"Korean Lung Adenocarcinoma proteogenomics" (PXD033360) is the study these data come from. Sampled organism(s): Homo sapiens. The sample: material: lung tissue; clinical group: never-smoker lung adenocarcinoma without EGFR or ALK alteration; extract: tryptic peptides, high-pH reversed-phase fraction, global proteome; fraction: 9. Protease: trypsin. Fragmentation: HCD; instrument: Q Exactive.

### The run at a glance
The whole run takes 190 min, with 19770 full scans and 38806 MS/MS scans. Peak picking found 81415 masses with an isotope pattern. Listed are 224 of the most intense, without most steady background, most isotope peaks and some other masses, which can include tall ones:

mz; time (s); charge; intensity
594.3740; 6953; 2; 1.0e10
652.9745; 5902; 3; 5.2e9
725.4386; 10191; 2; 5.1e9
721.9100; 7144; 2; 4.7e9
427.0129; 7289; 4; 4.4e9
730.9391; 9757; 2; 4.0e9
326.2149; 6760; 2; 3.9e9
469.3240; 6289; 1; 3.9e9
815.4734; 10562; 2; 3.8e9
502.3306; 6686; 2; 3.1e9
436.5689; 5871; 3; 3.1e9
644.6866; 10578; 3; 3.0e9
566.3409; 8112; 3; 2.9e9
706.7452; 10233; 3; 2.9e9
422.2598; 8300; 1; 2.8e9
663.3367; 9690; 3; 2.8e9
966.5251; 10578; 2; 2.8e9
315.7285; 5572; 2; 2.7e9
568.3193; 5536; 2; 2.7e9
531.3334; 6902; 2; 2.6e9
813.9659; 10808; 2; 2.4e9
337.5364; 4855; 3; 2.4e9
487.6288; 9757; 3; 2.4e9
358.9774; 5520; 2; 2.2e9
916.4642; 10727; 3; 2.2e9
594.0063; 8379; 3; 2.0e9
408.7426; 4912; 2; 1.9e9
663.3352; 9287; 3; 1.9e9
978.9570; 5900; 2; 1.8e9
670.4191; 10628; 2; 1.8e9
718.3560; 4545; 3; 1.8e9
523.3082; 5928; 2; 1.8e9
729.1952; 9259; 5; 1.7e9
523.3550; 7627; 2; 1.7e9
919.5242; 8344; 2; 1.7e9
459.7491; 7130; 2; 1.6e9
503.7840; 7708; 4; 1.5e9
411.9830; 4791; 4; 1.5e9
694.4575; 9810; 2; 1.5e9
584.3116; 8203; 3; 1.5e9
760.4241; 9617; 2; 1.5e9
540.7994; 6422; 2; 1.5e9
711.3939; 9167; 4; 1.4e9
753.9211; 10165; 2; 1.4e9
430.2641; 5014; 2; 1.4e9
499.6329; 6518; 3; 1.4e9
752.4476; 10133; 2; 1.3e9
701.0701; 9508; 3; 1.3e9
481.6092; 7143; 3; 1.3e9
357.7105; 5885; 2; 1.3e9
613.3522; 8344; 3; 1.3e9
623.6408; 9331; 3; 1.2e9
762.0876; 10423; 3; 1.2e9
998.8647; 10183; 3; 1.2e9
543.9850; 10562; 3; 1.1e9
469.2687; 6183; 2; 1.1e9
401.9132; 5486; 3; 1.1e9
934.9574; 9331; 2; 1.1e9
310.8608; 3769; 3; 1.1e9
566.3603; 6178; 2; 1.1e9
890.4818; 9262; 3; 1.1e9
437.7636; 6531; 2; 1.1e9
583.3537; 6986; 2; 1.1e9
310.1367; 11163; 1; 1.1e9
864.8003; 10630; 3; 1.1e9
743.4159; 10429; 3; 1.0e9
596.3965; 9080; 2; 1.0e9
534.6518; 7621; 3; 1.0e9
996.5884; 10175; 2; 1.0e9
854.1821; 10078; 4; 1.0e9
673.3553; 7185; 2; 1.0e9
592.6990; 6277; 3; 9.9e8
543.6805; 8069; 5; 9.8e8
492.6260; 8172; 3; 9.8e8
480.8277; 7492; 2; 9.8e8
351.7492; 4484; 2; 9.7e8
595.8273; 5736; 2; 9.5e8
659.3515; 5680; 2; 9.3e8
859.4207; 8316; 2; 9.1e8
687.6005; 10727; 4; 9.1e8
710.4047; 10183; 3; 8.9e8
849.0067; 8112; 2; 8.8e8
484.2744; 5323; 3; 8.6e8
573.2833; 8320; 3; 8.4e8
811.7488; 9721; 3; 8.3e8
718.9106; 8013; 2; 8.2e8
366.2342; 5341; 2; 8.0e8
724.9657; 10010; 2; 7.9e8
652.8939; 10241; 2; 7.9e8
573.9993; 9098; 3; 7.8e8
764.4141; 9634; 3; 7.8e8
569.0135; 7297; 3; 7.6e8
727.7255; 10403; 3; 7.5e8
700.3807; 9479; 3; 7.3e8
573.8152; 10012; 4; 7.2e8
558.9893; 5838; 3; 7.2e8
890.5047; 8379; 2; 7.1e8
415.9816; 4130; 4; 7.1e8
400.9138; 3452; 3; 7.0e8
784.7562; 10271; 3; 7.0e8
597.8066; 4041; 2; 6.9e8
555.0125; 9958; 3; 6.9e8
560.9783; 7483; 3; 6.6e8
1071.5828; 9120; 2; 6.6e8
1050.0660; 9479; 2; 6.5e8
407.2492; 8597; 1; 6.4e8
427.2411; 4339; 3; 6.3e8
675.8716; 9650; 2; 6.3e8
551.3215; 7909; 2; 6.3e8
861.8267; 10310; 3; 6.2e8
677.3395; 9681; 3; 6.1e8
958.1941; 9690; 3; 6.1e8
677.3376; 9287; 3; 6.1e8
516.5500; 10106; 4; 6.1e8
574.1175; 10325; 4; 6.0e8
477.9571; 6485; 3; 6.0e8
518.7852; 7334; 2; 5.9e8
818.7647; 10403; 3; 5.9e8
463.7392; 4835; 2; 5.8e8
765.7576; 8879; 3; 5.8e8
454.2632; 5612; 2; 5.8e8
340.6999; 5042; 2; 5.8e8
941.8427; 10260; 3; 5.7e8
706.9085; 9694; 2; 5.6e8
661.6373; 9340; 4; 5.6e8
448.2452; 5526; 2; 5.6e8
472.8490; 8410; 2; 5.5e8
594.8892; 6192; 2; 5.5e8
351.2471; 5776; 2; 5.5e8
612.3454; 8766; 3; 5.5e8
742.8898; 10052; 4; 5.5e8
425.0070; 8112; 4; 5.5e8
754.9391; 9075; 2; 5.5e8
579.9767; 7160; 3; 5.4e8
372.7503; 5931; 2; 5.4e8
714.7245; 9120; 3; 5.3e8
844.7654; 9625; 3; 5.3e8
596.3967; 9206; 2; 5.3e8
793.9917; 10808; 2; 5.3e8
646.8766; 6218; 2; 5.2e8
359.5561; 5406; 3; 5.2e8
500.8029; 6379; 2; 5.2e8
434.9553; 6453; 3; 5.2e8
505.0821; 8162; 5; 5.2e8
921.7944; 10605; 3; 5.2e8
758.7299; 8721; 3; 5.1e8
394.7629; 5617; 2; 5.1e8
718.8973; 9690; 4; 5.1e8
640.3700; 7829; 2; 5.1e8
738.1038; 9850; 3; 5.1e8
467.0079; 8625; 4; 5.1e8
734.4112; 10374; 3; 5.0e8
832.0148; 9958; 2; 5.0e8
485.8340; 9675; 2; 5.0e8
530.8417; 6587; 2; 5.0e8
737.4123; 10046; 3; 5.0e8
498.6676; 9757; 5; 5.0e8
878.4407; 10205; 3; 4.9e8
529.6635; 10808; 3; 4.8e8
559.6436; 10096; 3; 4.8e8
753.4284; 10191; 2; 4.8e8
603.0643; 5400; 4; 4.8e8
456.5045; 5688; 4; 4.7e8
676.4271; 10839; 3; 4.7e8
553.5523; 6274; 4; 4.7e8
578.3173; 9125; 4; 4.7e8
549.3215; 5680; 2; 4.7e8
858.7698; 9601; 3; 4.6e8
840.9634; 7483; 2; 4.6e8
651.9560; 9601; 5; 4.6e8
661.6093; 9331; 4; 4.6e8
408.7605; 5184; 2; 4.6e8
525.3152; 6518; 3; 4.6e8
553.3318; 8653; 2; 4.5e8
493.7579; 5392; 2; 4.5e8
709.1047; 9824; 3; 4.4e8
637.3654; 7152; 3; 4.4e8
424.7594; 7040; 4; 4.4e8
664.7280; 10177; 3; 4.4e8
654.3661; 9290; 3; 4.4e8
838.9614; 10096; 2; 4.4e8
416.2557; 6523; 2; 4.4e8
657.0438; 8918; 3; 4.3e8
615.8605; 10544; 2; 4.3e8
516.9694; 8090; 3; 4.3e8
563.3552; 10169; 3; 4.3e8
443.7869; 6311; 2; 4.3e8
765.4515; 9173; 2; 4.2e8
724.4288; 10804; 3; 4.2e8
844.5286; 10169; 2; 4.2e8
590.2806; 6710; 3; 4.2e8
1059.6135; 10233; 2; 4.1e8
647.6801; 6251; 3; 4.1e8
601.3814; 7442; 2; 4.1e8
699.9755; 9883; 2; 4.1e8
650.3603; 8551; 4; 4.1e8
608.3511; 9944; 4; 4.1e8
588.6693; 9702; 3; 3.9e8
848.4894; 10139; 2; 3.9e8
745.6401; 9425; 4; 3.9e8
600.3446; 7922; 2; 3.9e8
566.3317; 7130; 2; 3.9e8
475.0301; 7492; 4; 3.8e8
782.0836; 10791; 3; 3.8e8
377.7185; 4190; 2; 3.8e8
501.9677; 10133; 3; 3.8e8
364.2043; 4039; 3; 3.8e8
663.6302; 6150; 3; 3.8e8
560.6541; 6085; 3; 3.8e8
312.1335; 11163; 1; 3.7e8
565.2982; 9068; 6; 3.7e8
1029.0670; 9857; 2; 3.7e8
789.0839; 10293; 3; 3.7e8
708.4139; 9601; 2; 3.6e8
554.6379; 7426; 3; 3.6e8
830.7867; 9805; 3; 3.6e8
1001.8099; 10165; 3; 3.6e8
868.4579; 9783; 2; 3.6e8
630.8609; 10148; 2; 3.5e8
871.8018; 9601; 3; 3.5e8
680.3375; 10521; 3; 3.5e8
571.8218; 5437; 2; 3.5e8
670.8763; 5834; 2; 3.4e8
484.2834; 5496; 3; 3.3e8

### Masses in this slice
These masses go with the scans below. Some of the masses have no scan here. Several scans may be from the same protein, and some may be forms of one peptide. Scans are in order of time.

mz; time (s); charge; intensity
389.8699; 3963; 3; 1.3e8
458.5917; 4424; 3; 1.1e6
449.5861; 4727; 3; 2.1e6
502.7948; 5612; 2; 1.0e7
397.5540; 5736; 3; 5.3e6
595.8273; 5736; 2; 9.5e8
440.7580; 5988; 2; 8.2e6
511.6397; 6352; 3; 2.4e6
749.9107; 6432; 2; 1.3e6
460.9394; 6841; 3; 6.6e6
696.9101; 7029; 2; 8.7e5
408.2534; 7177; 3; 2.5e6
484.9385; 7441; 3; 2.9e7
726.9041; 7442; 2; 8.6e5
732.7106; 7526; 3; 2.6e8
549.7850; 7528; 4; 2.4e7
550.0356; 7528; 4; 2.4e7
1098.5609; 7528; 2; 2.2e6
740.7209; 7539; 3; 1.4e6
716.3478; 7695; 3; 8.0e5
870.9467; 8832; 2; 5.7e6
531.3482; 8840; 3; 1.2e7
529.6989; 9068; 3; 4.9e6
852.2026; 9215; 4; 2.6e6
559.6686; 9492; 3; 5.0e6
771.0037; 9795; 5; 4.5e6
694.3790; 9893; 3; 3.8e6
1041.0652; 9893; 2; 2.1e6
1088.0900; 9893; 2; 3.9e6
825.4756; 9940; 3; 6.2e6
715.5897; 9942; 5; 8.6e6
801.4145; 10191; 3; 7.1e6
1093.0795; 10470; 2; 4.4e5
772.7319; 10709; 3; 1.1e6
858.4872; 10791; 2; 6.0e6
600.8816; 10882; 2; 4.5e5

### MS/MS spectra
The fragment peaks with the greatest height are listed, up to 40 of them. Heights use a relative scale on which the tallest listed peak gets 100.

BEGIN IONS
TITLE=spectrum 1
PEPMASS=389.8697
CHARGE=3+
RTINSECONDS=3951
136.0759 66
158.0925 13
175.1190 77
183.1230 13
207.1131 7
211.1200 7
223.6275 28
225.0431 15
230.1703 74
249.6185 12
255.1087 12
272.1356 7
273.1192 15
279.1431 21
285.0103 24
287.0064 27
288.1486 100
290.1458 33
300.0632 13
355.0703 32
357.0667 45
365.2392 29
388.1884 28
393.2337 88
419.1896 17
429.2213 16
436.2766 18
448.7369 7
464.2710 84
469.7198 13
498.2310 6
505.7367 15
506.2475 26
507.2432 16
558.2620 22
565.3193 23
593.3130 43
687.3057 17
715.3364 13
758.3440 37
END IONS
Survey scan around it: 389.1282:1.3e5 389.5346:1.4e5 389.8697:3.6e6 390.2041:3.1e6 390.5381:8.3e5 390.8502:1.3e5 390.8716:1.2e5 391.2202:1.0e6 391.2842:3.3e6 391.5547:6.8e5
Peak labels: y(1) +R = 175.1190, y(2) +D = 290.1458, y(3)++ +R = 223.6275, y(4)++ +E = 288.1486, y(6)++ +AE = 388.1884, b(1) +(tmt)-Y = 393.2337, b(2) +A = 464.2710, b(3) +E = 593.3130, y(1)-NH3 = 158.0925, y(2)-H2O = 272.1356, y(2)-NH3 = 273.1192, y(3)-NH3 = 429.2213, y(4)-NH3 = 558.2620, y(4)-H2O++ = 279.1431, y(5)-NH3 = 687.3057, y(6)-NH3 = 758.3440, a(1) = 365.2392, a(2) = 436.2766, a(3) = 565.3193, imm. Y = 136.0759, cleaved tag = 230.1703
Leading candidate: (tmt)-YAEERDR, probability 99%

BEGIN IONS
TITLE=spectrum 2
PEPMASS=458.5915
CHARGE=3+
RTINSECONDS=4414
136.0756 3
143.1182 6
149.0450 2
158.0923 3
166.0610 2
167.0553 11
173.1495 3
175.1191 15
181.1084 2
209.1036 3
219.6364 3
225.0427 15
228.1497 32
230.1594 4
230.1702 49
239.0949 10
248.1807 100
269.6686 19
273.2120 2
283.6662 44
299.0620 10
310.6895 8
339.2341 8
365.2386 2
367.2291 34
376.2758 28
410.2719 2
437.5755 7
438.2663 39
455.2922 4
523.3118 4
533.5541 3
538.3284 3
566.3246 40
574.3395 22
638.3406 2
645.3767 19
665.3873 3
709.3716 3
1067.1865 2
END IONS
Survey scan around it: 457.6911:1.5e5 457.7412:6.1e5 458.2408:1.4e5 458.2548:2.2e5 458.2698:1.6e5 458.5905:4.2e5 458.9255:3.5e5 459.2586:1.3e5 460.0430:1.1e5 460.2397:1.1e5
Peak labels: y(1) +K(tmt) = 376.2758, y(2) +M(ox) = 523.3118, y(3) +D = 638.3406, y(4) +A = 709.3716, b(1) +(tmt)-H = 367.2291, b(2) +A = 438.2663, b(2)++ = 219.6364, b(3) +Q = 566.3246, b(3)++ = 283.6662, b(4) +V = 665.3873, y(3)-CH4SO = 574.3395, y(4)-CH4SO = 645.3767, a(1) = 339.2341, a(2) = 410.2719, a(3) = 538.3284, cleaved tag = 230.1702
Leading candidate: (tmt)-HAQVADM(ox)K(tmt), probability 99%

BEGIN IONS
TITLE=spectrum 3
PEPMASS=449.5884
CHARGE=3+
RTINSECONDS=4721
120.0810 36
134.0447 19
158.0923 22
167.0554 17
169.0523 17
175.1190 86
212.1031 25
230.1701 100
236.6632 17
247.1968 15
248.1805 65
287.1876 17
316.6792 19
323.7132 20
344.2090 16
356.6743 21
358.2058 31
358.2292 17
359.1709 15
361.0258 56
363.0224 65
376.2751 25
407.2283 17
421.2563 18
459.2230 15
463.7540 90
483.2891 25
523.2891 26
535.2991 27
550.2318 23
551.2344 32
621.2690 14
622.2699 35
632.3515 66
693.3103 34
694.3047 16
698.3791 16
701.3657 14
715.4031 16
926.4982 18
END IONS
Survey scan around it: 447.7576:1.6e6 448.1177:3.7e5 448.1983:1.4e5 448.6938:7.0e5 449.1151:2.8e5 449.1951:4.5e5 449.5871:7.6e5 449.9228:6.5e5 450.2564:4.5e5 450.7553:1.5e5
Peak labels: y(1) +R = 175.1190, y(3) +FV = 421.2563, y(4) +N = 535.2991, y(5) +P = 632.3515, y(5)++ = 316.6792, b(4) = 715.4031, b(4)++ = 358.2058, b(6) +PN = 926.4982, b(6)++ = 463.7540, y(1)-NH3 = 158.0923, b(2)-NH3 = 483.2891, b(4)-NH3 = 698.3791, int(PNF) = 359.1709, imm. F = 120.0810, cleaved tag = 230.1701
Leading candidate: (tmt)-RNTNPNFVR, probability 95%

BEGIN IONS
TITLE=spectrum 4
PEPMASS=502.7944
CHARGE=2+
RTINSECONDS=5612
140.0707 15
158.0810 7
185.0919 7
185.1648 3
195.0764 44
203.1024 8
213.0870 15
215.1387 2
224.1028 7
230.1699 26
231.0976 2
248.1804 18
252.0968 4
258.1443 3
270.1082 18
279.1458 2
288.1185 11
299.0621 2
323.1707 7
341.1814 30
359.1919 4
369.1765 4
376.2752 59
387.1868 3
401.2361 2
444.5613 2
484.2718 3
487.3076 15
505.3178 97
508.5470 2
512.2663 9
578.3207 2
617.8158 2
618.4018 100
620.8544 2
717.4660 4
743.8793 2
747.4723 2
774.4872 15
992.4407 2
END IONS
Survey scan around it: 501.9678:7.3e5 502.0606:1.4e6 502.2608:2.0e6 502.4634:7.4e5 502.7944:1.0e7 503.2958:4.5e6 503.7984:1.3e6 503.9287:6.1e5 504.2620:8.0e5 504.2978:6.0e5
Peak labels: y(1) +K(tmt) = 376.2752, y(2) +E = 505.3178, y(3) +I = 618.4018, y(4) +V = 717.4660, y(5) +G = 774.4872, b(2) +ET = 231.0976, b(3) +G = 288.1185, b(4) +V = 387.1868, y(2)-H2O = 487.3076, b(2)-H2O = 213.0870, b(3)-H2O = 270.1082, b(4)-H2O = 369.1765, a(2) = 203.1024, a(4) = 359.1919, int(TGV) = 258.1443, cleaved tag = 230.1699
Leading candidate: ETGVIEK(tmt), probability 99%

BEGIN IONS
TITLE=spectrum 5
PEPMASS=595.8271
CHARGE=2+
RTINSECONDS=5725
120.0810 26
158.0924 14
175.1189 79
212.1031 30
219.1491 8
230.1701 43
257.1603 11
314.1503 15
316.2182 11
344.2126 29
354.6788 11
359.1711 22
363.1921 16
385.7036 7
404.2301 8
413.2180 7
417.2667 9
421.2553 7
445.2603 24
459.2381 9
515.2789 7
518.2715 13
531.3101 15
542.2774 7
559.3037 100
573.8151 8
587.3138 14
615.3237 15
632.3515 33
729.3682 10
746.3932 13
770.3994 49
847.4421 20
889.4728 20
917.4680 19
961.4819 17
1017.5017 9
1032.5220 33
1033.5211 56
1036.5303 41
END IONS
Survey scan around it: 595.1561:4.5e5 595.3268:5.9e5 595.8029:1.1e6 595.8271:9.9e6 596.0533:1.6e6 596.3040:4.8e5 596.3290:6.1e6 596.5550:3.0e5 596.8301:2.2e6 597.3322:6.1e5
Relative to scan 3, the neutral mass is about 156.10 Da lighter. The peaks in common include scan 3's y(1), y(3) and y(5). Shifted by that mass: scan 3's b(4) to 559.3037 (b(3) here), b(6) to 770.3994 (b(5) here).
Peak labels: y(1) +R = 175.1189, y(3) +FV = 421.2553, y(5) +PN = 632.3515, y(6) +N = 746.3932, y(7) +T = 847.4421, b(1) +(tmt)-N = 344.2126, b(2) +T = 445.2603, b(3) +N = 559.3037, b(5) +PN = 770.3994, b(6) +F = 917.4680, y(1)-NH3 = 158.0924, y(2)-NH3 = 257.1603, y(3)-NH3 = 404.2301, y(4)-NH3 = 518.2715, y(5)-NH3 = 615.3237, y(6)-NH3 = 729.3682, b(3)-NH3 = 542.2774, a(1) = 316.2182, a(2) = 417.2667, a(3) = 531.3101, a(6) = 889.4728, parent-NH3++ = 587.3138, int(NP) = 212.1031, int(PNF) = 359.1711, imm. F = 120.0810, cleaved tag = 230.1701
Leading candidate: (tmt)-NTNPNFVR, probability 99%

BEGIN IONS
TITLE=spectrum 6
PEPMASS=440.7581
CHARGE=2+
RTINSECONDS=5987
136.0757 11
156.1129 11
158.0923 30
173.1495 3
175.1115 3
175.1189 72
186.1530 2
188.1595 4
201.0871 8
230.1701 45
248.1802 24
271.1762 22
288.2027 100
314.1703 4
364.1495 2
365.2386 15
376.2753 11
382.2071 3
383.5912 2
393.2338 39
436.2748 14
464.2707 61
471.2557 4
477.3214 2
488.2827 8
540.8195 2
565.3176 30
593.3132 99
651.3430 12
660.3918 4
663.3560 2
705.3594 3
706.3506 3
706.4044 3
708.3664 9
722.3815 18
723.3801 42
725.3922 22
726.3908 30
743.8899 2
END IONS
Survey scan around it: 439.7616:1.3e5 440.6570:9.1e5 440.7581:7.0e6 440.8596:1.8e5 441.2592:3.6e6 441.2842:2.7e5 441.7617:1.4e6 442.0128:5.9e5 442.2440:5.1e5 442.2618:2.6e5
Peak labels: nothing assigned
Leading candidate: unknown

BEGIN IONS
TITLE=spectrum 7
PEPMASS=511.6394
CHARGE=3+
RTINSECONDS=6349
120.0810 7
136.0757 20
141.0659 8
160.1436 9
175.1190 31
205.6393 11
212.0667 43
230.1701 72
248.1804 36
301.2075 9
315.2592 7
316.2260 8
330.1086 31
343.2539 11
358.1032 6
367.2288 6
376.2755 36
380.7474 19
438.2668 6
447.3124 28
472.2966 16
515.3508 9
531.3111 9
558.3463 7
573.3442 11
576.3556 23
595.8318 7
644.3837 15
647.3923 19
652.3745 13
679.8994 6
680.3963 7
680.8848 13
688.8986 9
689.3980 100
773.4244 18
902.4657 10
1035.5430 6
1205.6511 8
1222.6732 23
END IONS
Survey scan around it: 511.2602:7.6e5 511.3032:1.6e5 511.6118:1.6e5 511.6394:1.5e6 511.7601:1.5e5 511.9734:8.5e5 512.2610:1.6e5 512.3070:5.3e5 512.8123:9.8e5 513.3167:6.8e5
Peak labels: y(1) +R = 175.1190, y(3)++ +VK(tmt) = 316.2260, y(4)++ +E = 380.7474, y(7)++ +TAE = 531.3111, y(8)++ +E = 595.8318, b(1) +(tmt)-L = 343.2539, b(2) +E = 472.2966, b(3) +T = 573.3442, b(4) +A = 644.3837, b(5) +E = 773.4244, b(6) +E = 902.4657, b(8)++ +VK(tmt) = 679.8994, y(2)-NH3 = 515.3508, a(1) = 315.2592, cleaved tag = 230.1701, b(8)++ M+1 = 680.3963
Leading candidate: (tmt)-LETAEEVK(tmt)R, probability 99%

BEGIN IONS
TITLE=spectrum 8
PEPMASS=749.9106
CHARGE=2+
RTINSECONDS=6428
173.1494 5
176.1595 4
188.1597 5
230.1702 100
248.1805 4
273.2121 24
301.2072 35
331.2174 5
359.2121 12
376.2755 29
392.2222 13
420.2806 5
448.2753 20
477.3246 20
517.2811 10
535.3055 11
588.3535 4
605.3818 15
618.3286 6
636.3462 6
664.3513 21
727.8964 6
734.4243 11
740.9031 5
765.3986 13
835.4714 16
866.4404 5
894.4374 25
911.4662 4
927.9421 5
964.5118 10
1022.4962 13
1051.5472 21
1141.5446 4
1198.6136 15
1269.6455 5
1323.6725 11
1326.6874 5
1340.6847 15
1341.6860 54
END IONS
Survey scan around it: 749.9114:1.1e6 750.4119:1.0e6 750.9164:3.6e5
Peak labels: y(1) +K(tmt) = 376.2755, y(2) +T = 477.3246, y(3) +Q = 605.3818, y(4) +E = 734.4243, y(5) +T = 835.4714, y(6) +E = 964.5118, y(7) +S = 1051.5472, y(8) +F = 1198.6136, b(1) +(tmt)-A = 301.2072, b(2) +F = 448.2753, b(3) +S = 535.3055, b(4) +E = 664.3513, b(5) +T = 765.3986, b(6) +E = 894.4374, b(7) +Q = 1022.4962, y(3)-NH3 = 588.3535, a(1) = 273.2121, a(2) = 420.2806, a(6) = 866.4404, parent-H2O++ = 740.9031, cleaved tag = 230.1702
Leading candidate: (tmt)-AFSETEQTK(tmt), probability 99%

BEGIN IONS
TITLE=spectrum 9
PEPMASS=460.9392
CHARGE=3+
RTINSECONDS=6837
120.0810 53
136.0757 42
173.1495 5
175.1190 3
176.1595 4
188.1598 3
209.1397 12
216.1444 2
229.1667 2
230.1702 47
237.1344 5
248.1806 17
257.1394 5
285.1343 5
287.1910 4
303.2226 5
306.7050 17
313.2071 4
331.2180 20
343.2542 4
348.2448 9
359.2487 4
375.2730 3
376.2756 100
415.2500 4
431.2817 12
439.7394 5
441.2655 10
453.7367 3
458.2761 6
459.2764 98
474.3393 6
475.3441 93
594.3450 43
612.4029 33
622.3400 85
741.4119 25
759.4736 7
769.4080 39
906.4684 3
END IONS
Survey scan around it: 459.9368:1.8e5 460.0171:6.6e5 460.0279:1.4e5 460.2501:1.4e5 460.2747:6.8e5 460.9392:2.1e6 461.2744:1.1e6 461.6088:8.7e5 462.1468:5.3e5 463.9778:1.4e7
Peak labels: y(1) +K(tmt) = 376.2756, y(2) +V = 475.3441, y(3) +H = 612.4029, y(3)++ = 306.7050, y(4) +F = 759.4736, b(1) +(tmt)-T = 331.2180, b(2) +Q = 459.2764, b(3) +Y = 622.3400, b(4) +F = 769.4080, b(5) +H = 906.4684, b(5)++ = 453.7367, y(1)-NH3 = 359.2487, b(2)-H2O = 441.2655, a(1) = 303.2226, a(2) = 431.2817, a(3) = 594.3450, a(4) = 741.4119, int(HV-CO) = 209.1397, int(HV) = 237.1344, int(FH-CO) = 257.1394, int(FH) = 285.1343, imm. F = 120.0810, imm. Y = 136.0757, cleaved tag = 230.1702
Leading candidate: (tmt)-TQYFHVK(tmt), probability 99%

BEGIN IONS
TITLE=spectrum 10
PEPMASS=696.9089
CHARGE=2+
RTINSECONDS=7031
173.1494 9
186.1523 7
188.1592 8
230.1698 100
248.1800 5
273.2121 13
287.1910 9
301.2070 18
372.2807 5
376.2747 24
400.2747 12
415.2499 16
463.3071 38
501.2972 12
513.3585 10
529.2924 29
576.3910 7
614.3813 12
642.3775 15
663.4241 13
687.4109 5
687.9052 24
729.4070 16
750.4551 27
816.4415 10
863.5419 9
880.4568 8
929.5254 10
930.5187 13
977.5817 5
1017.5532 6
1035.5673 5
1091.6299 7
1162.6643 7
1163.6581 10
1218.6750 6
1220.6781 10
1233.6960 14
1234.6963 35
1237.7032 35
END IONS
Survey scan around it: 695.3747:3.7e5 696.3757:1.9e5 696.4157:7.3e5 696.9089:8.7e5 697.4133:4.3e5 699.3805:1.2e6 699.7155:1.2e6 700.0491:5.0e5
Peak labels: y(1) +K(tmt) = 376.2747, y(2) +S = 463.3071, y(6) = 880.4568, b(1) +(tmt)-G = 287.1910, b(2) +L = 400.2747, b(3) +L = 513.3585, a(2) = 372.2807, parent-H2O++ = 687.9052, cleaved tag = 230.1698
Leading candidate: (tmt)-GLLSQSDSK(tmt), probability 99%

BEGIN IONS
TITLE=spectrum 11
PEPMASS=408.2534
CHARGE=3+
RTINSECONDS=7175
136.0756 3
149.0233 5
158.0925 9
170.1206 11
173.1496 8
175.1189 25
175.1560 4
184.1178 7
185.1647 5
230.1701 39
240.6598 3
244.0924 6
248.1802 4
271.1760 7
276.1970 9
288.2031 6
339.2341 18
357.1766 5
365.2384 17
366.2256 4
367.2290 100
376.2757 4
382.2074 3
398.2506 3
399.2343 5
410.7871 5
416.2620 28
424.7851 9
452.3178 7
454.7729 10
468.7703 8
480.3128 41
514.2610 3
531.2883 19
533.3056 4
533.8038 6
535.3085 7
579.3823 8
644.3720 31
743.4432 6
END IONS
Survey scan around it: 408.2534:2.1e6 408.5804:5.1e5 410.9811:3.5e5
Peak labels: y(1) +R = 175.1189, y(2) +L = 288.2031, y(3) +Q = 416.2620, y(4) +D = 531.2883, y(5) +L = 644.3720, y(6) +V = 743.4432, b(1) +(tmt)-H = 367.2290, b(1)++ = 184.1178, b(2) +L = 480.3128, b(2)++ = 240.6598, b(3) +V = 579.3823, y(1)-NH3 = 158.0925, y(2)-NH3 = 271.1760, y(3)-H2O = 398.2506, y(3)-NH3 = 399.2343, y(4)-NH3 = 514.2610, a(1) = 339.2341, a(2) = 452.3178, int(DQ) = 244.0924, int(LDQ) = 357.1766, cleaved tag = 230.1701
Leading candidate: (tmt)-HLVLDQLR, probability 99%

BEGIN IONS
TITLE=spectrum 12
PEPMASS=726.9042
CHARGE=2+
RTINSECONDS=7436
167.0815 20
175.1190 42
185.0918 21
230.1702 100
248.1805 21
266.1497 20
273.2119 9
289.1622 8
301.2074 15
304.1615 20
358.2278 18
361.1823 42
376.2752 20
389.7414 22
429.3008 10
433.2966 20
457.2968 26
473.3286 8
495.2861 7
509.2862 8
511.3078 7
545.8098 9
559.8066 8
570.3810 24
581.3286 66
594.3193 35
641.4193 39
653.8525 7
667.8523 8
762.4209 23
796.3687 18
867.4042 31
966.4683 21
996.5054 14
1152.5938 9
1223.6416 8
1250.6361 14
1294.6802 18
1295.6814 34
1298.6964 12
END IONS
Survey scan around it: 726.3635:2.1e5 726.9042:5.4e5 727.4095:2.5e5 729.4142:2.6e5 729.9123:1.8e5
Peak labels: y(1) +R = 175.1190, y(2) +E = 304.1615, y(8) = 996.5054, y(10) +GV = 1152.5938, b(1) +(tmt)-A = 301.2074, b(2) +G = 358.2278, b(3) +V = 457.2968, b(4) +L = 570.3810, b(5) +A = 641.4193, b(6)++ +H = 389.7414, a(1) = 273.2119, a(3) = 429.3008, cleaved tag = 230.1702
Leading candidate: (tmt)-AGVLAHLEEER, probability 99%

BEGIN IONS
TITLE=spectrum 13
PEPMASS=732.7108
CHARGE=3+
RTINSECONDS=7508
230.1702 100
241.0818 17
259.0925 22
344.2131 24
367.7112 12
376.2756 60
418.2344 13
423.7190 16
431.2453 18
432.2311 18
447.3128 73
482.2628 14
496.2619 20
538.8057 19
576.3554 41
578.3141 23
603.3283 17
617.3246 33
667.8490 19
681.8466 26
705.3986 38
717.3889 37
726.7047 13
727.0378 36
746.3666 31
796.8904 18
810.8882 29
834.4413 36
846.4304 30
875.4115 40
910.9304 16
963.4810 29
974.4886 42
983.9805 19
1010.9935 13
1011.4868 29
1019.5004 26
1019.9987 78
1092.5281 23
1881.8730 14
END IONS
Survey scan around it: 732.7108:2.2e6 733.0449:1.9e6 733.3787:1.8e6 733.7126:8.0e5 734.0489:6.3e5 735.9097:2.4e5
Peak labels: y(1) +K(tmt) = 376.2756, y(2) +A = 447.3128, y(3) +E = 576.3554, y(4) +E = 705.3986, y(5) +E = 834.4413, y(6) +E = 963.4810, y(7) +E = 1092.5281, b(1) +(tmt)-N = 344.2131, b(2) +S = 431.2453, b(3) +F = 578.3141, b(4)++ +R = 367.7112, b(5)++ +E = 432.2311, b(6)++ +Q = 496.2619, b(8)++ +LE = 617.3246, b(9)++ +E = 681.8466, b(10)++ +E = 746.3666, b(11)++ +E = 810.8882, b(12)++ +E = 875.4115, b(13)++ +A = 910.9304, b(4)-NH3 = 717.3889, b(5)-NH3 = 846.4304, b(5)-NH3++ = 423.7190, b(6)-NH3 = 974.4886, parent-H2O+++ = 726.7047, parent-NH3+++ = 727.0378, int(EE-H2O) = 241.0818, int(EE) = 259.0925, cleaved tag = 230.1702
Leading candidate: (tmt)-NSFREQLEEEEEAK(tmt), probability 99%

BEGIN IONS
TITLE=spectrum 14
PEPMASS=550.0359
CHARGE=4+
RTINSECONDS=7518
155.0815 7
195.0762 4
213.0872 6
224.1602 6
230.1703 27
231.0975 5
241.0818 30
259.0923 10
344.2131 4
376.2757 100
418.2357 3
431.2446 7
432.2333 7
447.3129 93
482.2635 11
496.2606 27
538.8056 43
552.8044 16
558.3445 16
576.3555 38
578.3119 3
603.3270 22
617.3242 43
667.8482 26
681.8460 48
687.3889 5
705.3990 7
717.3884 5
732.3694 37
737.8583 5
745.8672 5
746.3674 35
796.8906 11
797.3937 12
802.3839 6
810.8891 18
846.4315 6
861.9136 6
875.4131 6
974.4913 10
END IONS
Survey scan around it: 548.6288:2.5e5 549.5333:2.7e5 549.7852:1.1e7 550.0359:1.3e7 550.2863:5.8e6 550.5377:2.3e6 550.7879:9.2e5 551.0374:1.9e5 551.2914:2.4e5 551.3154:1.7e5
Peak labels: y(1) +K(tmt) = 376.2757, y(2) +A = 447.3129, y(2)++ = 224.1602, y(3) +E = 576.3555, y(4) +E = 705.3990, b(1) +(tmt)-N = 344.2131, b(2) +S = 431.2446, b(3) +F = 578.3119, b(5)++ +RE = 432.2333, b(6)++ +Q = 496.2606, b(7)++ +L = 552.8044, b(8)++ +E = 617.3242, b(9)++ +E = 681.8460, b(10)++ +E = 746.3674, b(11)++ +E = 810.8891, b(12)++ +E = 875.4131, y(3)-H2O = 558.3445, y(4)-H2O = 687.3889, b(4)-NH3 = 717.3884, b(5)-NH3 = 846.4315, b(6)-NH3 = 974.4913, b(10)-NH3++ = 737.8583, int(EE-CO) = 231.0975, int(EE-H2O) = 241.0818, int(EE) = 259.0923, cleaved tag = 230.1703
Leading candidate: (tmt)-NSFREQLEEEEEAK(tmt) picked at isotope +1, probability 99%

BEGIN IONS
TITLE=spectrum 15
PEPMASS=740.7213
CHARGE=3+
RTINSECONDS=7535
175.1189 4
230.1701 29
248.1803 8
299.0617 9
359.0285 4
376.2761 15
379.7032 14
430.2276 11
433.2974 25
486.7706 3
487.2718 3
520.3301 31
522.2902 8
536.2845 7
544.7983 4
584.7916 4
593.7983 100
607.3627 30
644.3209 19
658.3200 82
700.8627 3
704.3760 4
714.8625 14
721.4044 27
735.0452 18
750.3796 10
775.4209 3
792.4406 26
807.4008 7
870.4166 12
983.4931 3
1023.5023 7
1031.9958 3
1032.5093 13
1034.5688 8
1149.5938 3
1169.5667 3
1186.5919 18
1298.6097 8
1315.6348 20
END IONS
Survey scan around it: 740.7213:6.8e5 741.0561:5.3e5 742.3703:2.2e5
Peak labels: y(1) +K(tmt) = 376.2761, y(2) +G = 433.2974, y(3) +S = 520.3301, y(4) +S = 607.3627, y(5) +N = 721.4044, y(6) +A = 792.4406, y(8) +EI = 1034.5688, y(9) +D = 1149.5938, b(2) +(tmt)-QE = 487.2718, b(4)++ +RD = 379.7032, b(7)++ +ELA = 536.2845, b(8) +D = 1186.5919, b(8)++ = 593.7983, b(9) +E = 1315.6348, b(9)++ = 658.3200, b(10)++ +I = 714.8625, b(11)++ +A = 750.3796, b(12)++ +N = 807.4008, y(5)-NH3 = 704.3760, y(6)-NH3 = 775.4209, b(5)-NH3 = 870.4166, b(6)-NH3 = 983.4931, b(8)-NH3 = 1169.5667, b(8)-H2O++ = 584.7916, b(9)-NH3 = 1298.6097, parent-NH3+++ = 735.0452, cleaved tag = 230.1701
Leading candidate: (tmt)-QERDELADEIANSSGK(tmt), probability 99%

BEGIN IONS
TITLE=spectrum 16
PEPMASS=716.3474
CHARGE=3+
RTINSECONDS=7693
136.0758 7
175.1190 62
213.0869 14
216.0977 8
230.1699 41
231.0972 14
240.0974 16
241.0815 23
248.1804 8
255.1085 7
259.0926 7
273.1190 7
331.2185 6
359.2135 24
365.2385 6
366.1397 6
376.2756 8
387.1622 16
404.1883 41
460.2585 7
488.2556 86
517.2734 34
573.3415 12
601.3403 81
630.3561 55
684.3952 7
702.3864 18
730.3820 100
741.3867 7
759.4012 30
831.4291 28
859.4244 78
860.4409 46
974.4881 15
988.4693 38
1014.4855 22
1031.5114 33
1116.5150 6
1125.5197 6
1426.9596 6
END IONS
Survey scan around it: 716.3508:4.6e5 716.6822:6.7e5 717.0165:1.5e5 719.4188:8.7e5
Peak labels: y(1) +R = 175.1190, y(3) +ND = 404.1883, y(4) +I = 517.2734, y(5) +L = 630.3561, y(6) +E = 759.4012, y(7) +T = 860.4409, y(8) +N = 974.4881, y(9) +G = 1031.5114, b(1) +(tmt)-E = 359.2135, b(2) +E = 488.2556, b(3) +L = 601.3403, b(4) +E = 730.3820, b(5) +E = 859.4244, b(6) +E = 988.4693, y(2)-NH3 = 273.1190, y(3)-NH3 = 387.1622, y(6)-H2O = 741.3867, y(9)-NH3 = 1014.4855, a(1) = 331.2185, a(2) = 460.2585, a(3) = 573.3415, a(4) = 702.3864, a(5) = 831.4291, int(TE-H2O) = 213.0869, int(NT) = 216.0977, int(TE) = 231.0972, int(EE-H2O) = 241.0815, int(EE) = 259.0926, cleaved tag = 230.1699
Leading candidate: (tmt)-EELEEEQGNTELINDR, probability 99%

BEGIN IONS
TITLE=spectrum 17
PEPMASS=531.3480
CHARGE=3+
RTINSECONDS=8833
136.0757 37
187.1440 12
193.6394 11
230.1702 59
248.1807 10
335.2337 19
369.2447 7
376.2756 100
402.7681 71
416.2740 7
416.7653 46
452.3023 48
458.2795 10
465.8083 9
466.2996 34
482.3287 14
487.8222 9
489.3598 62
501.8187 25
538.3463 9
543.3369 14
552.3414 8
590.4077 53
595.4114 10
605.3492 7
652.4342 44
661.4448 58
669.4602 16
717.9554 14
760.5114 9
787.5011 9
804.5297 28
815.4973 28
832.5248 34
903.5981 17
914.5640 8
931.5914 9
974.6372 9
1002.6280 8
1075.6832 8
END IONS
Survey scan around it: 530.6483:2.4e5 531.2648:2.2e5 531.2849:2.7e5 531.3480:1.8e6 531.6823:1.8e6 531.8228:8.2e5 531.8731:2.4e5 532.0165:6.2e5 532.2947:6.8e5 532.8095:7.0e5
Peak labels: y(1) +K(tmt) = 376.2756, y(2) +L = 489.3598, y(3) +T = 590.4077, y(4) +A = 661.4448, y(5) +V = 760.5114, b(1)++ +(tmt)-R = 193.6394, b(4) +LLG = 669.4602, b(4)++ = 335.2337, b(5) +Y = 832.5248, b(5)++ = 416.7653, b(6) +V = 931.5914, b(6)++ = 466.2996, b(7) +A = 1002.6280, b(7)++ = 501.8187, b(8)++ +T = 552.3414, b(2)-NH3 = 482.3287, b(3)-NH3 = 595.4114, b(4)-NH3 = 652.4342, b(5)-NH3 = 815.4973, b(6)-NH3 = 914.5640, b(8)-H2O++ = 543.3369, a(5) = 804.5297, a(6) = 903.5981, a(7) = 974.6372, imm. Y = 136.0757, cleaved tag = 230.1702
Leading candidate: (tmt)-RLLGYVATLK(tmt), probability 99%

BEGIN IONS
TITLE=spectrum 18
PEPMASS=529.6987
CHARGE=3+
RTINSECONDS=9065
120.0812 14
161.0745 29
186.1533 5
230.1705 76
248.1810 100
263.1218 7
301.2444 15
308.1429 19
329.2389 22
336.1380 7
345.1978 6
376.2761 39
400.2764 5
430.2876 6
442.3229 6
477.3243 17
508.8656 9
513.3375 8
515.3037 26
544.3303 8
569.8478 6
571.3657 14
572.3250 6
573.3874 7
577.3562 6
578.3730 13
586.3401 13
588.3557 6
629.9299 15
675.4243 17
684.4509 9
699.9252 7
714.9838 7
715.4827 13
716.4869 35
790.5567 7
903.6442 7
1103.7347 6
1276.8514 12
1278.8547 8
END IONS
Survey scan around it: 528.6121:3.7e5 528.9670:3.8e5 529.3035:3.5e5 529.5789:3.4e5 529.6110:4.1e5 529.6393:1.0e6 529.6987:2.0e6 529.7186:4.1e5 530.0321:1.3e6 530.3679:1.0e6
Peak labels: y(1) +K(tmt) = 376.2761, y(3) +GK(tmt) = 790.5567, y(4) +L = 903.6442, y(5)++ +I = 508.8656, y(6)++ +E = 573.3874, y(7)++ +L = 629.9299, b(1) +(tmt)-V = 329.2389, b(2) +L = 442.3229, b(3) +E = 571.3657, b(4) +I = 684.4509, a(1) = 301.2444, cleaved tag = 230.1705
Leading candidate: (tmt)-VLEILGK(tmt)K(tmt), probability 99%

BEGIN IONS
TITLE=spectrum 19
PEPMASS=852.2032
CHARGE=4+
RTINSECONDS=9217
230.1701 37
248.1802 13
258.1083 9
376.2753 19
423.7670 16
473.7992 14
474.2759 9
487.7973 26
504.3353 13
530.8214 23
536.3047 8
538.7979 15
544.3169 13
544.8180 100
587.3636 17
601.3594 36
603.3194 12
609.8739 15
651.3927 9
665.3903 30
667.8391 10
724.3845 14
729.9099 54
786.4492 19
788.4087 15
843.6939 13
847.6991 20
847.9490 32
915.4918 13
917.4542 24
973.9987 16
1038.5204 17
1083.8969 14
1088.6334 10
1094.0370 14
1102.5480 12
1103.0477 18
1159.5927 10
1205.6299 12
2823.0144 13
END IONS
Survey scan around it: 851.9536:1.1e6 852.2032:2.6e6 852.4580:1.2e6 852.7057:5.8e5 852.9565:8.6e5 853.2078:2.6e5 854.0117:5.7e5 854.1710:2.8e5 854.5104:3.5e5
Peak labels: y(1) +K(tmt) = 376.2753, y(2) +Q = 504.3353, y(6)++ = 474.2759, y(7)++ +E = 538.7979, y(8) +E = 1205.6299, y(8)++ = 603.3194, y(9)++ +E = 667.8391, y(10)++ +L = 724.3845, y(11)++ +Q = 788.4087, y(13)++ +EE = 917.4542, y(14)++ +L = 973.9987, y(15)++ +E = 1038.5204, y(16)++ +Q = 1102.5480, b(3)++ +(tmt)-K(tmt)MQ = 423.7670, b(4)++ +Q = 487.7973, b(5) +N = 1088.6334, b(5)++ = 544.8180, b(6)++ +I = 601.3594, b(7)++ +Q = 665.3903, b(8)++ +E = 729.9099, b(9)++ +L = 786.4492, b(11)++ +EE = 915.4918, y(16)-NH3++ = 1094.0370, b(5)-NH3++ = 536.3047, parent-NH3++++ = 847.6991, int(QE) = 258.1083, cleaved tag = 230.1701, parent-NH3++++ M+1 = 847.9490, y(16)++ M+1 = 1103.0477
Leading candidate: (tmt)-K(tmt)MQQNIQELEEQLEEEESARQK(tmt) picked at isotope +1, probability 99%

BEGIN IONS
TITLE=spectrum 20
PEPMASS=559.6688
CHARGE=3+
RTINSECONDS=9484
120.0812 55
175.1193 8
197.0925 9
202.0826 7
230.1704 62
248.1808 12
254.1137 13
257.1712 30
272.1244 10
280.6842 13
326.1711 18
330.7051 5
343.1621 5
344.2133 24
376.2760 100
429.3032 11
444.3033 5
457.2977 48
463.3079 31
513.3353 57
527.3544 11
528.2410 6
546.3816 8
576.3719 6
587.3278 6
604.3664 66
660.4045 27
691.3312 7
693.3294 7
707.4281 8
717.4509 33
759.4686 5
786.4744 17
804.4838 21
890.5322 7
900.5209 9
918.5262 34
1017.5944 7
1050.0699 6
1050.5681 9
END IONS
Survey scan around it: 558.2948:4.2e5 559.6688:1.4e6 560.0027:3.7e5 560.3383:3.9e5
Peak labels: y(1) +K(tmt) = 376.2760, y(2) +H = 513.3353, y(2)++ = 257.1712, y(3) +F = 660.4045, y(3)++ = 330.7051, y(4) +V = 759.4686, b(1) +(tmt)-N = 344.2133, b(2) +L = 457.2977, b(3) +F = 604.3664, b(4) +L = 717.4509, b(5) +S = 804.4838, b(6) +N = 918.5262, b(7) +V = 1017.5944, b(5)-H2O = 786.4744, b(6)-H2O = 900.5209, a(2) = 429.3032, a(3) = 576.3719, a(6) = 890.5322, int(SN) = 202.0826, imm. F = 120.0812, cleaved tag = 230.1704
Leading candidate: (tmt)-NLFLSNVFHK(tmt), probability 99%

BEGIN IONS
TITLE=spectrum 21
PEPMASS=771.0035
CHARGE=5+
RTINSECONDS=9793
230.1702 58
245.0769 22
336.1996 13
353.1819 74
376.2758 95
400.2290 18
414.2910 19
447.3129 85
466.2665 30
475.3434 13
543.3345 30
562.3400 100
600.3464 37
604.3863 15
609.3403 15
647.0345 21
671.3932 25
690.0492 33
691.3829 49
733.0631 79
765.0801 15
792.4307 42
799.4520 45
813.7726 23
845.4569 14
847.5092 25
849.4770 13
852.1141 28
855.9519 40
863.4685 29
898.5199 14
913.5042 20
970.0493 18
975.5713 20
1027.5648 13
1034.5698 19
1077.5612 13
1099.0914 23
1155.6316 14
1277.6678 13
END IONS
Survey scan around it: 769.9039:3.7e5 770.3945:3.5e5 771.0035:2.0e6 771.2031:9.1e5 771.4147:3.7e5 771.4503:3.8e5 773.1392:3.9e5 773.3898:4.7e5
Peak labels: y(1) +K(tmt) = 376.2758, y(2) +A = 447.3129, y(3) +D = 562.3400, y(4) +E = 691.3829, y(5) +T = 792.4307, y(6) +A = 863.4685, b(2) +(tmt)-AL = 414.2910, b(3) +E = 543.3345, b(4) +Q = 671.3932, b(5) +Q = 799.4520, b(6) +V = 898.5199, b(7) +E = 1027.5648, y(6)-H2O = 845.4569, int(ED) = 245.0769, cleaved tag = 230.1702
Leading candidate: (tmt)-ALEQQVEEM(ox)K(tmt)TQLEELEDELQATEDAK(tmt), probability 90%

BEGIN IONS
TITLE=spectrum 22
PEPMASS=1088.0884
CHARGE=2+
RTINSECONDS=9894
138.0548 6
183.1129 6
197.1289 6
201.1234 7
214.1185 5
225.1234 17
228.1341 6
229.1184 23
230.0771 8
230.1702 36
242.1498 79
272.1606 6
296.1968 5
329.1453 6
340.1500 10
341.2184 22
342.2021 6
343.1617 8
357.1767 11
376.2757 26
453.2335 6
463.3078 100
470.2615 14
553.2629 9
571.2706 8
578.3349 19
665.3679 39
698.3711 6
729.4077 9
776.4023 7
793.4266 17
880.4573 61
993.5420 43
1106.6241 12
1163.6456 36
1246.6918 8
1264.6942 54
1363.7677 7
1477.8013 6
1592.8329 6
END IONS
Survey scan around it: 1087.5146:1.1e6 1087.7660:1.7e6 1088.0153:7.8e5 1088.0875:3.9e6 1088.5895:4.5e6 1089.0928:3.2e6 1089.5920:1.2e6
Compared with scan 10, the neutral mass is about 782.36 Da heavier. Shared peaks include scan 10's y(1), y(2) and y(6).
Peak labels: y(1) +K(tmt) = 376.2757, y(2) +S = 463.3078, y(3) +D = 578.3349, y(4) +S = 665.3679, y(5) +Q = 793.4266, y(6) +S = 880.4573, y(7) +L = 993.5420, y(8) +L = 1106.6241, y(9) +G = 1163.6456, y(10) +T = 1264.6942, y(11) +V = 1363.7677, y(12) +N = 1477.8013, y(13) +D = 1592.8329, b(2) +LQ = 242.1498, b(3) +V = 341.2184, b(4) +E = 470.2615, b(6) +LD = 698.3711, y(5)-NH3 = 776.4023, y(10)-H2O = 1246.6918, b(2)-NH3 = 225.1234, b(4)-NH3 = 453.2335, int(VT-H2O) = 183.1129, int(VT) = 201.1234, int(NV) = 214.1185, int(QV) = 228.1341, int(VE) = 229.1184, int(DN) = 230.0771, int(TGL) = 272.1606, int(DNV) = 329.1453, int(VEL) = 342.2021, int(LDN) = 343.1617, int(QVE) = 357.1767, cleaved tag = 230.1702
Leading candidate: LQVELDNVTGLLSQSDSK(tmt), probability 99%

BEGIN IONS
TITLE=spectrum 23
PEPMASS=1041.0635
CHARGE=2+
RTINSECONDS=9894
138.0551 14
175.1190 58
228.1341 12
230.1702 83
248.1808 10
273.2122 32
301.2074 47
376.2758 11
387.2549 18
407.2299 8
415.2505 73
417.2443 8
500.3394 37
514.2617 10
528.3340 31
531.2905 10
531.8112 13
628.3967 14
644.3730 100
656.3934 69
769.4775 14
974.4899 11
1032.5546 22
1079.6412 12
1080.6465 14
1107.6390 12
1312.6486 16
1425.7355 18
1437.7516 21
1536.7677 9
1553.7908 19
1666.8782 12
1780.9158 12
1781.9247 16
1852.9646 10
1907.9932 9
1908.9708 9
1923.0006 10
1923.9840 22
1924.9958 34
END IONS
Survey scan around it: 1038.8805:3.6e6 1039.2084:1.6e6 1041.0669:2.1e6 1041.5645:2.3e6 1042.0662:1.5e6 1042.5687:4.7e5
Peak labels: y(1) +R = 175.1190, y(3) +LE = 417.2443, y(4) +N = 531.2905, y(5) +L = 644.3730, y(8) +NTD = 974.4899, y(11) +D(-h2o)QI = 1312.6486, y(12) +I = 1425.7355, y(13) +Q = 1553.7908, y(14) +L = 1666.8782, y(15) +N = 1780.9158, b(1) +(tmt)-A = 301.2074, b(2) +N = 415.2505, b(3) +L = 528.3340, b(4) +Q = 656.3934, b(5) +I = 769.4775, b(8) +D(-h2o)QI = 1107.6390, b(11) +NTD = 1437.7516, y(4)-NH3 = 514.2617, y(13)-NH3 = 1536.7677, a(1) = 273.2122, a(2) = 387.2549, a(3) = 500.3394, a(4) = 628.3967, a(8) = 1079.6412, parent-NH3++ = 1032.5546, int(NL) = 228.1341, cleaved tag = 230.1702, a(8) M+1 = 1080.6465, y(15) M+1 = 1781.9247
Leading candidate: (tmt)-ANLQID(-h2o)QINTDLNLER, probability 85%

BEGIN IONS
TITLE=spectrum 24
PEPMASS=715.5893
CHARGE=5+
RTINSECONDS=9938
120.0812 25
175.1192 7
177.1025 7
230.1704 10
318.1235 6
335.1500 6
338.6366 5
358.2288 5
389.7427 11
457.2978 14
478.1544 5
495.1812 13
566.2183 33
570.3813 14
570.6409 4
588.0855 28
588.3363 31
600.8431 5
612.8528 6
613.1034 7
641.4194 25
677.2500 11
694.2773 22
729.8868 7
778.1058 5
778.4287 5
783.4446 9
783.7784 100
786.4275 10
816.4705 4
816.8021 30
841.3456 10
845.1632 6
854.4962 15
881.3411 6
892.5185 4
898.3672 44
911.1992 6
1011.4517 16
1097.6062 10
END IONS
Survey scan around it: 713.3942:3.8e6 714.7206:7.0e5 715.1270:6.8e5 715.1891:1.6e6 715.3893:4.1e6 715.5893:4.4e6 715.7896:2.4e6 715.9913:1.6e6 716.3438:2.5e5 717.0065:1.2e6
Peak labels: y(1) +R = 175.1192, y(2) +C(cam) = 335.1500, y(3) +C(cam) = 495.1812, y(4) +A = 566.2183, y(5) +Q = 694.2773, y(6) +F = 841.3456, y(7) +G = 898.3672, y(8) +I = 1011.4517, b(2) +(tmt)-AG = 358.2288, b(3) +V = 457.2978, b(4) +L = 570.3813, b(5) +A = 641.4194, b(6)++ +H = 389.7427, b(17)+++ = 783.7784, b(18)+++ +V = 816.8021, b(19)+++ +I = 854.4962, b(21)+++ +IG = 911.1992, y(2)-NH3 = 318.1235, y(3)-NH3 = 478.1544, y(5)-NH3 = 677.2500, y(7)-NH3 = 881.3411, imm. F = 120.0812, cleaved tag = 230.1704
Leading candidate: (tmt)-AGVLAHLEEERDLK(tmt)ITDVIIGFQAC(cam)C(cam)R picked at isotope +2, probability 99%

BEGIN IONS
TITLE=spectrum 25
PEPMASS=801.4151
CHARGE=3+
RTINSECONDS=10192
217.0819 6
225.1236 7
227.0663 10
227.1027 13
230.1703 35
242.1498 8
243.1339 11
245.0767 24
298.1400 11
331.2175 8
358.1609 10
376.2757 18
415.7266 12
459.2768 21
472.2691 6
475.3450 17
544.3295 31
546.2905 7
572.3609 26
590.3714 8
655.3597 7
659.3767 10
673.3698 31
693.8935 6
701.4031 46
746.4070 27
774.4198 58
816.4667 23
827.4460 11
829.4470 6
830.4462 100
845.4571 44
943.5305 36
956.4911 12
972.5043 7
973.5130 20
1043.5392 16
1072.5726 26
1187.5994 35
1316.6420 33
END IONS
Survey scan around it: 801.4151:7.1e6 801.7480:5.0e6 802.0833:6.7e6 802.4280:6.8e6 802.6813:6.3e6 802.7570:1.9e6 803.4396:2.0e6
Peak labels: y(1) +K(tmt) = 376.2757, y(3) +D(-h2o)A = 544.3295, y(4) +E = 673.3698, y(5) +T = 774.4198, y(6) +A = 845.4571, y(7) +Q = 973.5130, b(1) +(tmt)-T = 331.2175, b(2) +Q = 459.2768, b(3) +L = 572.3609, b(4) +E = 701.4031, b(5) +E = 830.4462, b(6) +L = 943.5305, b(7) +E = 1072.5726, b(8) +D = 1187.5994, b(9) +E = 1316.6420, y(4)-H2O = 655.3597, y(6)-H2O = 827.4460, y(7)-NH3 = 956.4911, int(ED-CO) = 217.0819, int(LE-H2O) = 225.1236, int(ED(-h2o)) = 227.0663, int(QL) = 242.1498, int(LE) = 243.1339, int(ED) = 245.0767, int(LED) = 358.1609, cleaved tag = 230.1703
Leading candidate: (tmt)-TQLEELEDELQATED(-h2o)AK(tmt), probability 85%

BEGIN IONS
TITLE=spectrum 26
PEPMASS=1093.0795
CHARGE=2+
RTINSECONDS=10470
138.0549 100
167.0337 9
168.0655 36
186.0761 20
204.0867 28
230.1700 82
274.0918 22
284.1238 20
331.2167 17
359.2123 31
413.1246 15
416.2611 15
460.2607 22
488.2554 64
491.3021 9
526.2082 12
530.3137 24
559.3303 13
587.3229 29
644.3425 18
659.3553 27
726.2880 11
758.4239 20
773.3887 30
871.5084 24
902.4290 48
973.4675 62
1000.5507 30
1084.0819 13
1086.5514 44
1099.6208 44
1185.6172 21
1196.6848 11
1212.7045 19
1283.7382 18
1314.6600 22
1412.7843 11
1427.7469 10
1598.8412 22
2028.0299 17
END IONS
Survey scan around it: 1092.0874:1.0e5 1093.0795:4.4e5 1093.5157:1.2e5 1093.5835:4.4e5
Peak labels: y(3) +N(-nh3)GK(tmt) = 530.3137, y(4) +E = 659.3553, y(5) +V = 758.4239, y(6) +L = 871.5084, y(7) +E = 1000.5507, y(8) +V = 1099.6208, y(9) +I = 1212.7045, y(10) +A = 1283.7382, y(11) +E = 1412.7843, y(13) +GE = 1598.8412, b(1) +(tmt)-E = 359.2123, b(2) +E = 488.2554, b(3) +V = 587.3229, b(4) +G = 644.3425, b(5) +E = 773.3887, b(6) +E = 902.4290, b(7) +A = 973.4675, b(8) +I = 1086.5514, b(9) +V = 1185.6172, b(10) +E = 1314.6600, b(11) +L = 1427.7469, a(1) = 331.2167, a(2) = 460.2607, a(3) = 559.3303, parent-H2O++ = 1084.0819, cleaved tag = 230.1700
Leading candidate: (tmt)-EEVGEEAIVELVEN(-nh3)GK(tmt), probability 40%

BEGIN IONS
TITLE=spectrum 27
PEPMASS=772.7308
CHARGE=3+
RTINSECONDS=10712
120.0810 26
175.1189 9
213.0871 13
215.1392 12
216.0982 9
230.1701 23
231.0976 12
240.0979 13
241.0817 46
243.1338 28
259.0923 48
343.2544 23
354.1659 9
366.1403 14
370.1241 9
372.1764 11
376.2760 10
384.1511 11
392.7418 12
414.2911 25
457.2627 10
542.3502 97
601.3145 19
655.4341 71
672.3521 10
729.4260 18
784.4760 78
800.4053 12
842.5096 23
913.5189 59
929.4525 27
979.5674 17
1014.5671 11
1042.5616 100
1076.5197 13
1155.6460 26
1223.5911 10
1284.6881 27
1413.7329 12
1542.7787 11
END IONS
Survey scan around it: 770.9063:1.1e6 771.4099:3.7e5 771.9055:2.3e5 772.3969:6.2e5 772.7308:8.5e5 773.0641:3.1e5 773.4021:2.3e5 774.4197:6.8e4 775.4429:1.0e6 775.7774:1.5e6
Peak labels: b(1) +(tmt)-I = 343.2544, b(2) +A = 414.2911, b(3) +Q = 542.3502, b(4) +L = 655.4341, b(5) +E = 784.4760, b(6) +E = 913.5189, b(7) +E = 1042.5616, b(8) +L = 1155.6460, b(9) +E = 1284.6881, b(10) +E = 1413.7329, b(11) +E = 1542.7787, y(4)-H2O = 457.2627, a(7) = 1014.5671, int(TE-H2O) = 213.0871, int(LE-CO) = 215.1392, int(NT) = 216.0982, int(TE) = 231.0976, int(EE-H2O) = 241.0817, int(LE) = 243.1338, int(EE) = 259.0923, int(LEE-H2O) = 354.1659, int(LEE) = 372.1764, cleaved tag = 230.1701
Leading candidate: (tmt)-IAQLEEELEEEQGNTELI, probability 90%

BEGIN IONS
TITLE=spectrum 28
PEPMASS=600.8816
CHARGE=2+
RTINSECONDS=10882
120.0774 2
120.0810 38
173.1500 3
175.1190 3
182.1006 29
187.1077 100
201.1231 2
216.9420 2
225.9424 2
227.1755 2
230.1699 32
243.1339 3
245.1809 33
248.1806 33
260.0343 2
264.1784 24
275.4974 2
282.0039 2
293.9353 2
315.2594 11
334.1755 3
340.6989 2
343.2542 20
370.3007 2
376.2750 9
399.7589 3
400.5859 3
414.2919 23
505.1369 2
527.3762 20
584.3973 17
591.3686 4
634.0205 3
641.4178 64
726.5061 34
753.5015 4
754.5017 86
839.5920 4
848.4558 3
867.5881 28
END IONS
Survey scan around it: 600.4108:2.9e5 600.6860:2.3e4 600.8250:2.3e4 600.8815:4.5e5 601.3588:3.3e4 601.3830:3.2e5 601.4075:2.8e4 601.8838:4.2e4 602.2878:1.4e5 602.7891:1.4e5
Peak labels: y(2) +PA = 187.1077, y(3) +F = 334.1755, b(1) +(tmt)-I = 343.2542, b(2) +A = 414.2919, b(3) +L = 527.3762, b(4) +G = 584.3973, b(5) +G = 641.4178, b(6) +L = 754.5017, b(7) +L = 867.5881, a(1) = 315.2594, a(6) = 726.5061, a(7) = 839.5920, int(LL) = 227.1755, imm. F = 120.0810, cleaved tag = 230.1699
Leading candidate: (tmt)-IALGGLLFPA, probability 99%

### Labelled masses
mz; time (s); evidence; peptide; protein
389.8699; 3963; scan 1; (tmt)-YAEERDR; MYH9 (or a close relative)
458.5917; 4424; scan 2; (tmt)-HAQVADM(ox)K(tmt); MYH9
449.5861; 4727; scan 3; (tmt)-RNTNPNFVR; MYH9 (or a close relative)
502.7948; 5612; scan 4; ETGVIEK(tmt); CSDE1
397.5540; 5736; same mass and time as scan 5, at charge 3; (tmt)-NTNPNFVR; MYH9 (or a close relative)
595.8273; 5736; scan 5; (tmt)-NTNPNFVR; MYH9 (or a close relative)
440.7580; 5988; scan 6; unknown; -
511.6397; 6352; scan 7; (tmt)-LETAEEVK(tmt)R; MYH9
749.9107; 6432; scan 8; (tmt)-AFSETEQTK(tmt); BZW2
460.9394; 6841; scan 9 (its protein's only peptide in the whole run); (tmt)-TQYFHVK(tmt); MNDA (rests on one peptide)
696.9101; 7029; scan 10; (tmt)-GLLSQSDSK(tmt); MYH9
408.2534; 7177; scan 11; (tmt)-HLVLDQLR; MYH9 (or a close relative)
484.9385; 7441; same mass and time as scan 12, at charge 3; (tmt)-AGVLAHLEEER; MYH9 (or a close relative)
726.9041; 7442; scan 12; (tmt)-AGVLAHLEEER; MYH9 (or a close relative)
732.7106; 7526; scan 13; (tmt)-NSFREQLEEEEEAK(tmt); MYH9
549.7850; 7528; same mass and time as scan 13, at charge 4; (tmt)-NSFREQLEEEEEAK(tmt); MYH9
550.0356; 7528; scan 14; (tmt)-NSFREQLEEEEEAK(tmt) picked at isotope +1; MYH9
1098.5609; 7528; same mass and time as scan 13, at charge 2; (tmt)-NSFREQLEEEEEAK(tmt); MYH9
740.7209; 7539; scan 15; (tmt)-QERDELADEIANSSGK(tmt); MYH9
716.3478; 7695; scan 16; (tmt)-EELEEEQGNTELINDR; MYH9
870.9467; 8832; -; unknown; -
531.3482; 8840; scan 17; (tmt)-RLLGYVATLK(tmt); CSDE1
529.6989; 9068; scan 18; (tmt)-VLEILGK(tmt)K(tmt); NAMPT
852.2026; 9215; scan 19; (tmt)-K(tmt)MQQNIQELEEQLEEEESARQK(tmt) picked at isotope +1; MYH9
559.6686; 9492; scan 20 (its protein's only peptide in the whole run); (tmt)-NLFLSNVFHK(tmt); SERPINB10 (rests on one peptide)
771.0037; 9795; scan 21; (tmt)-ALEQQVEEM(ox)K(tmt)TQLEELEDELQATEDAK(tmt); MYH9
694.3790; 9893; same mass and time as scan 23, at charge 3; (tmt)-ANLQID(-h2o)QINTDLNLER; MYH9
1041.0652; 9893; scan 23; (tmt)-ANLQID(-h2o)QINTDLNLER; MYH9
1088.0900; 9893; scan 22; LQVELDNVTGLLSQSDSK(tmt); MYH9
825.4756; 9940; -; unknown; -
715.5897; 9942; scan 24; (tmt)-AGVLAHLEEERDLK(tmt)ITDVIIGFQAC(cam)C(cam)R picked at isotope +2; MYH9
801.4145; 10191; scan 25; (tmt)-TQLEELEDELQATED(-h2o)AK(tmt); MYH9 (or a close relative)
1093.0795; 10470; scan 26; (tmt)-EEVGEEAIVELVEN(-nh3)GK(tmt) (only a guess); MYH9, if the peptide is right
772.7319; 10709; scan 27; (tmt)-IAQLEEELEEEQGNTELI; MYH9
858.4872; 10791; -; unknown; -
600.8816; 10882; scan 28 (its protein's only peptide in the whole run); (tmt)-IALGGLLFPA; SHBG (rests on one peptide)

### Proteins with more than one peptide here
- Scans 1, 2, 3, 5, 7, 10, 11, 12, 13, 14, 15, 16, 19, 21, 22, 23, 24, 25 and 27: 18 peptides of Myosin-9 (MYH9, P35579). These scans cover residues 662-670, 686-693, 765-791, 940-961, 1278-1295, 1339-1352, 1363-1370, 1380-1388, 1460-1466, 1529-1555, 1701-1716, 1731-1751 and 1755-1770 of its 1960 residues. 6 of the peptides could also come from a close relative. Scan 26 may belong here too.
- Scans 4 and 17: 2 peptides of Cold shock domain-containing protein E1 (CSDE1, O75534). These scans cover residues 26-32 and 518-527 of its 798 residues.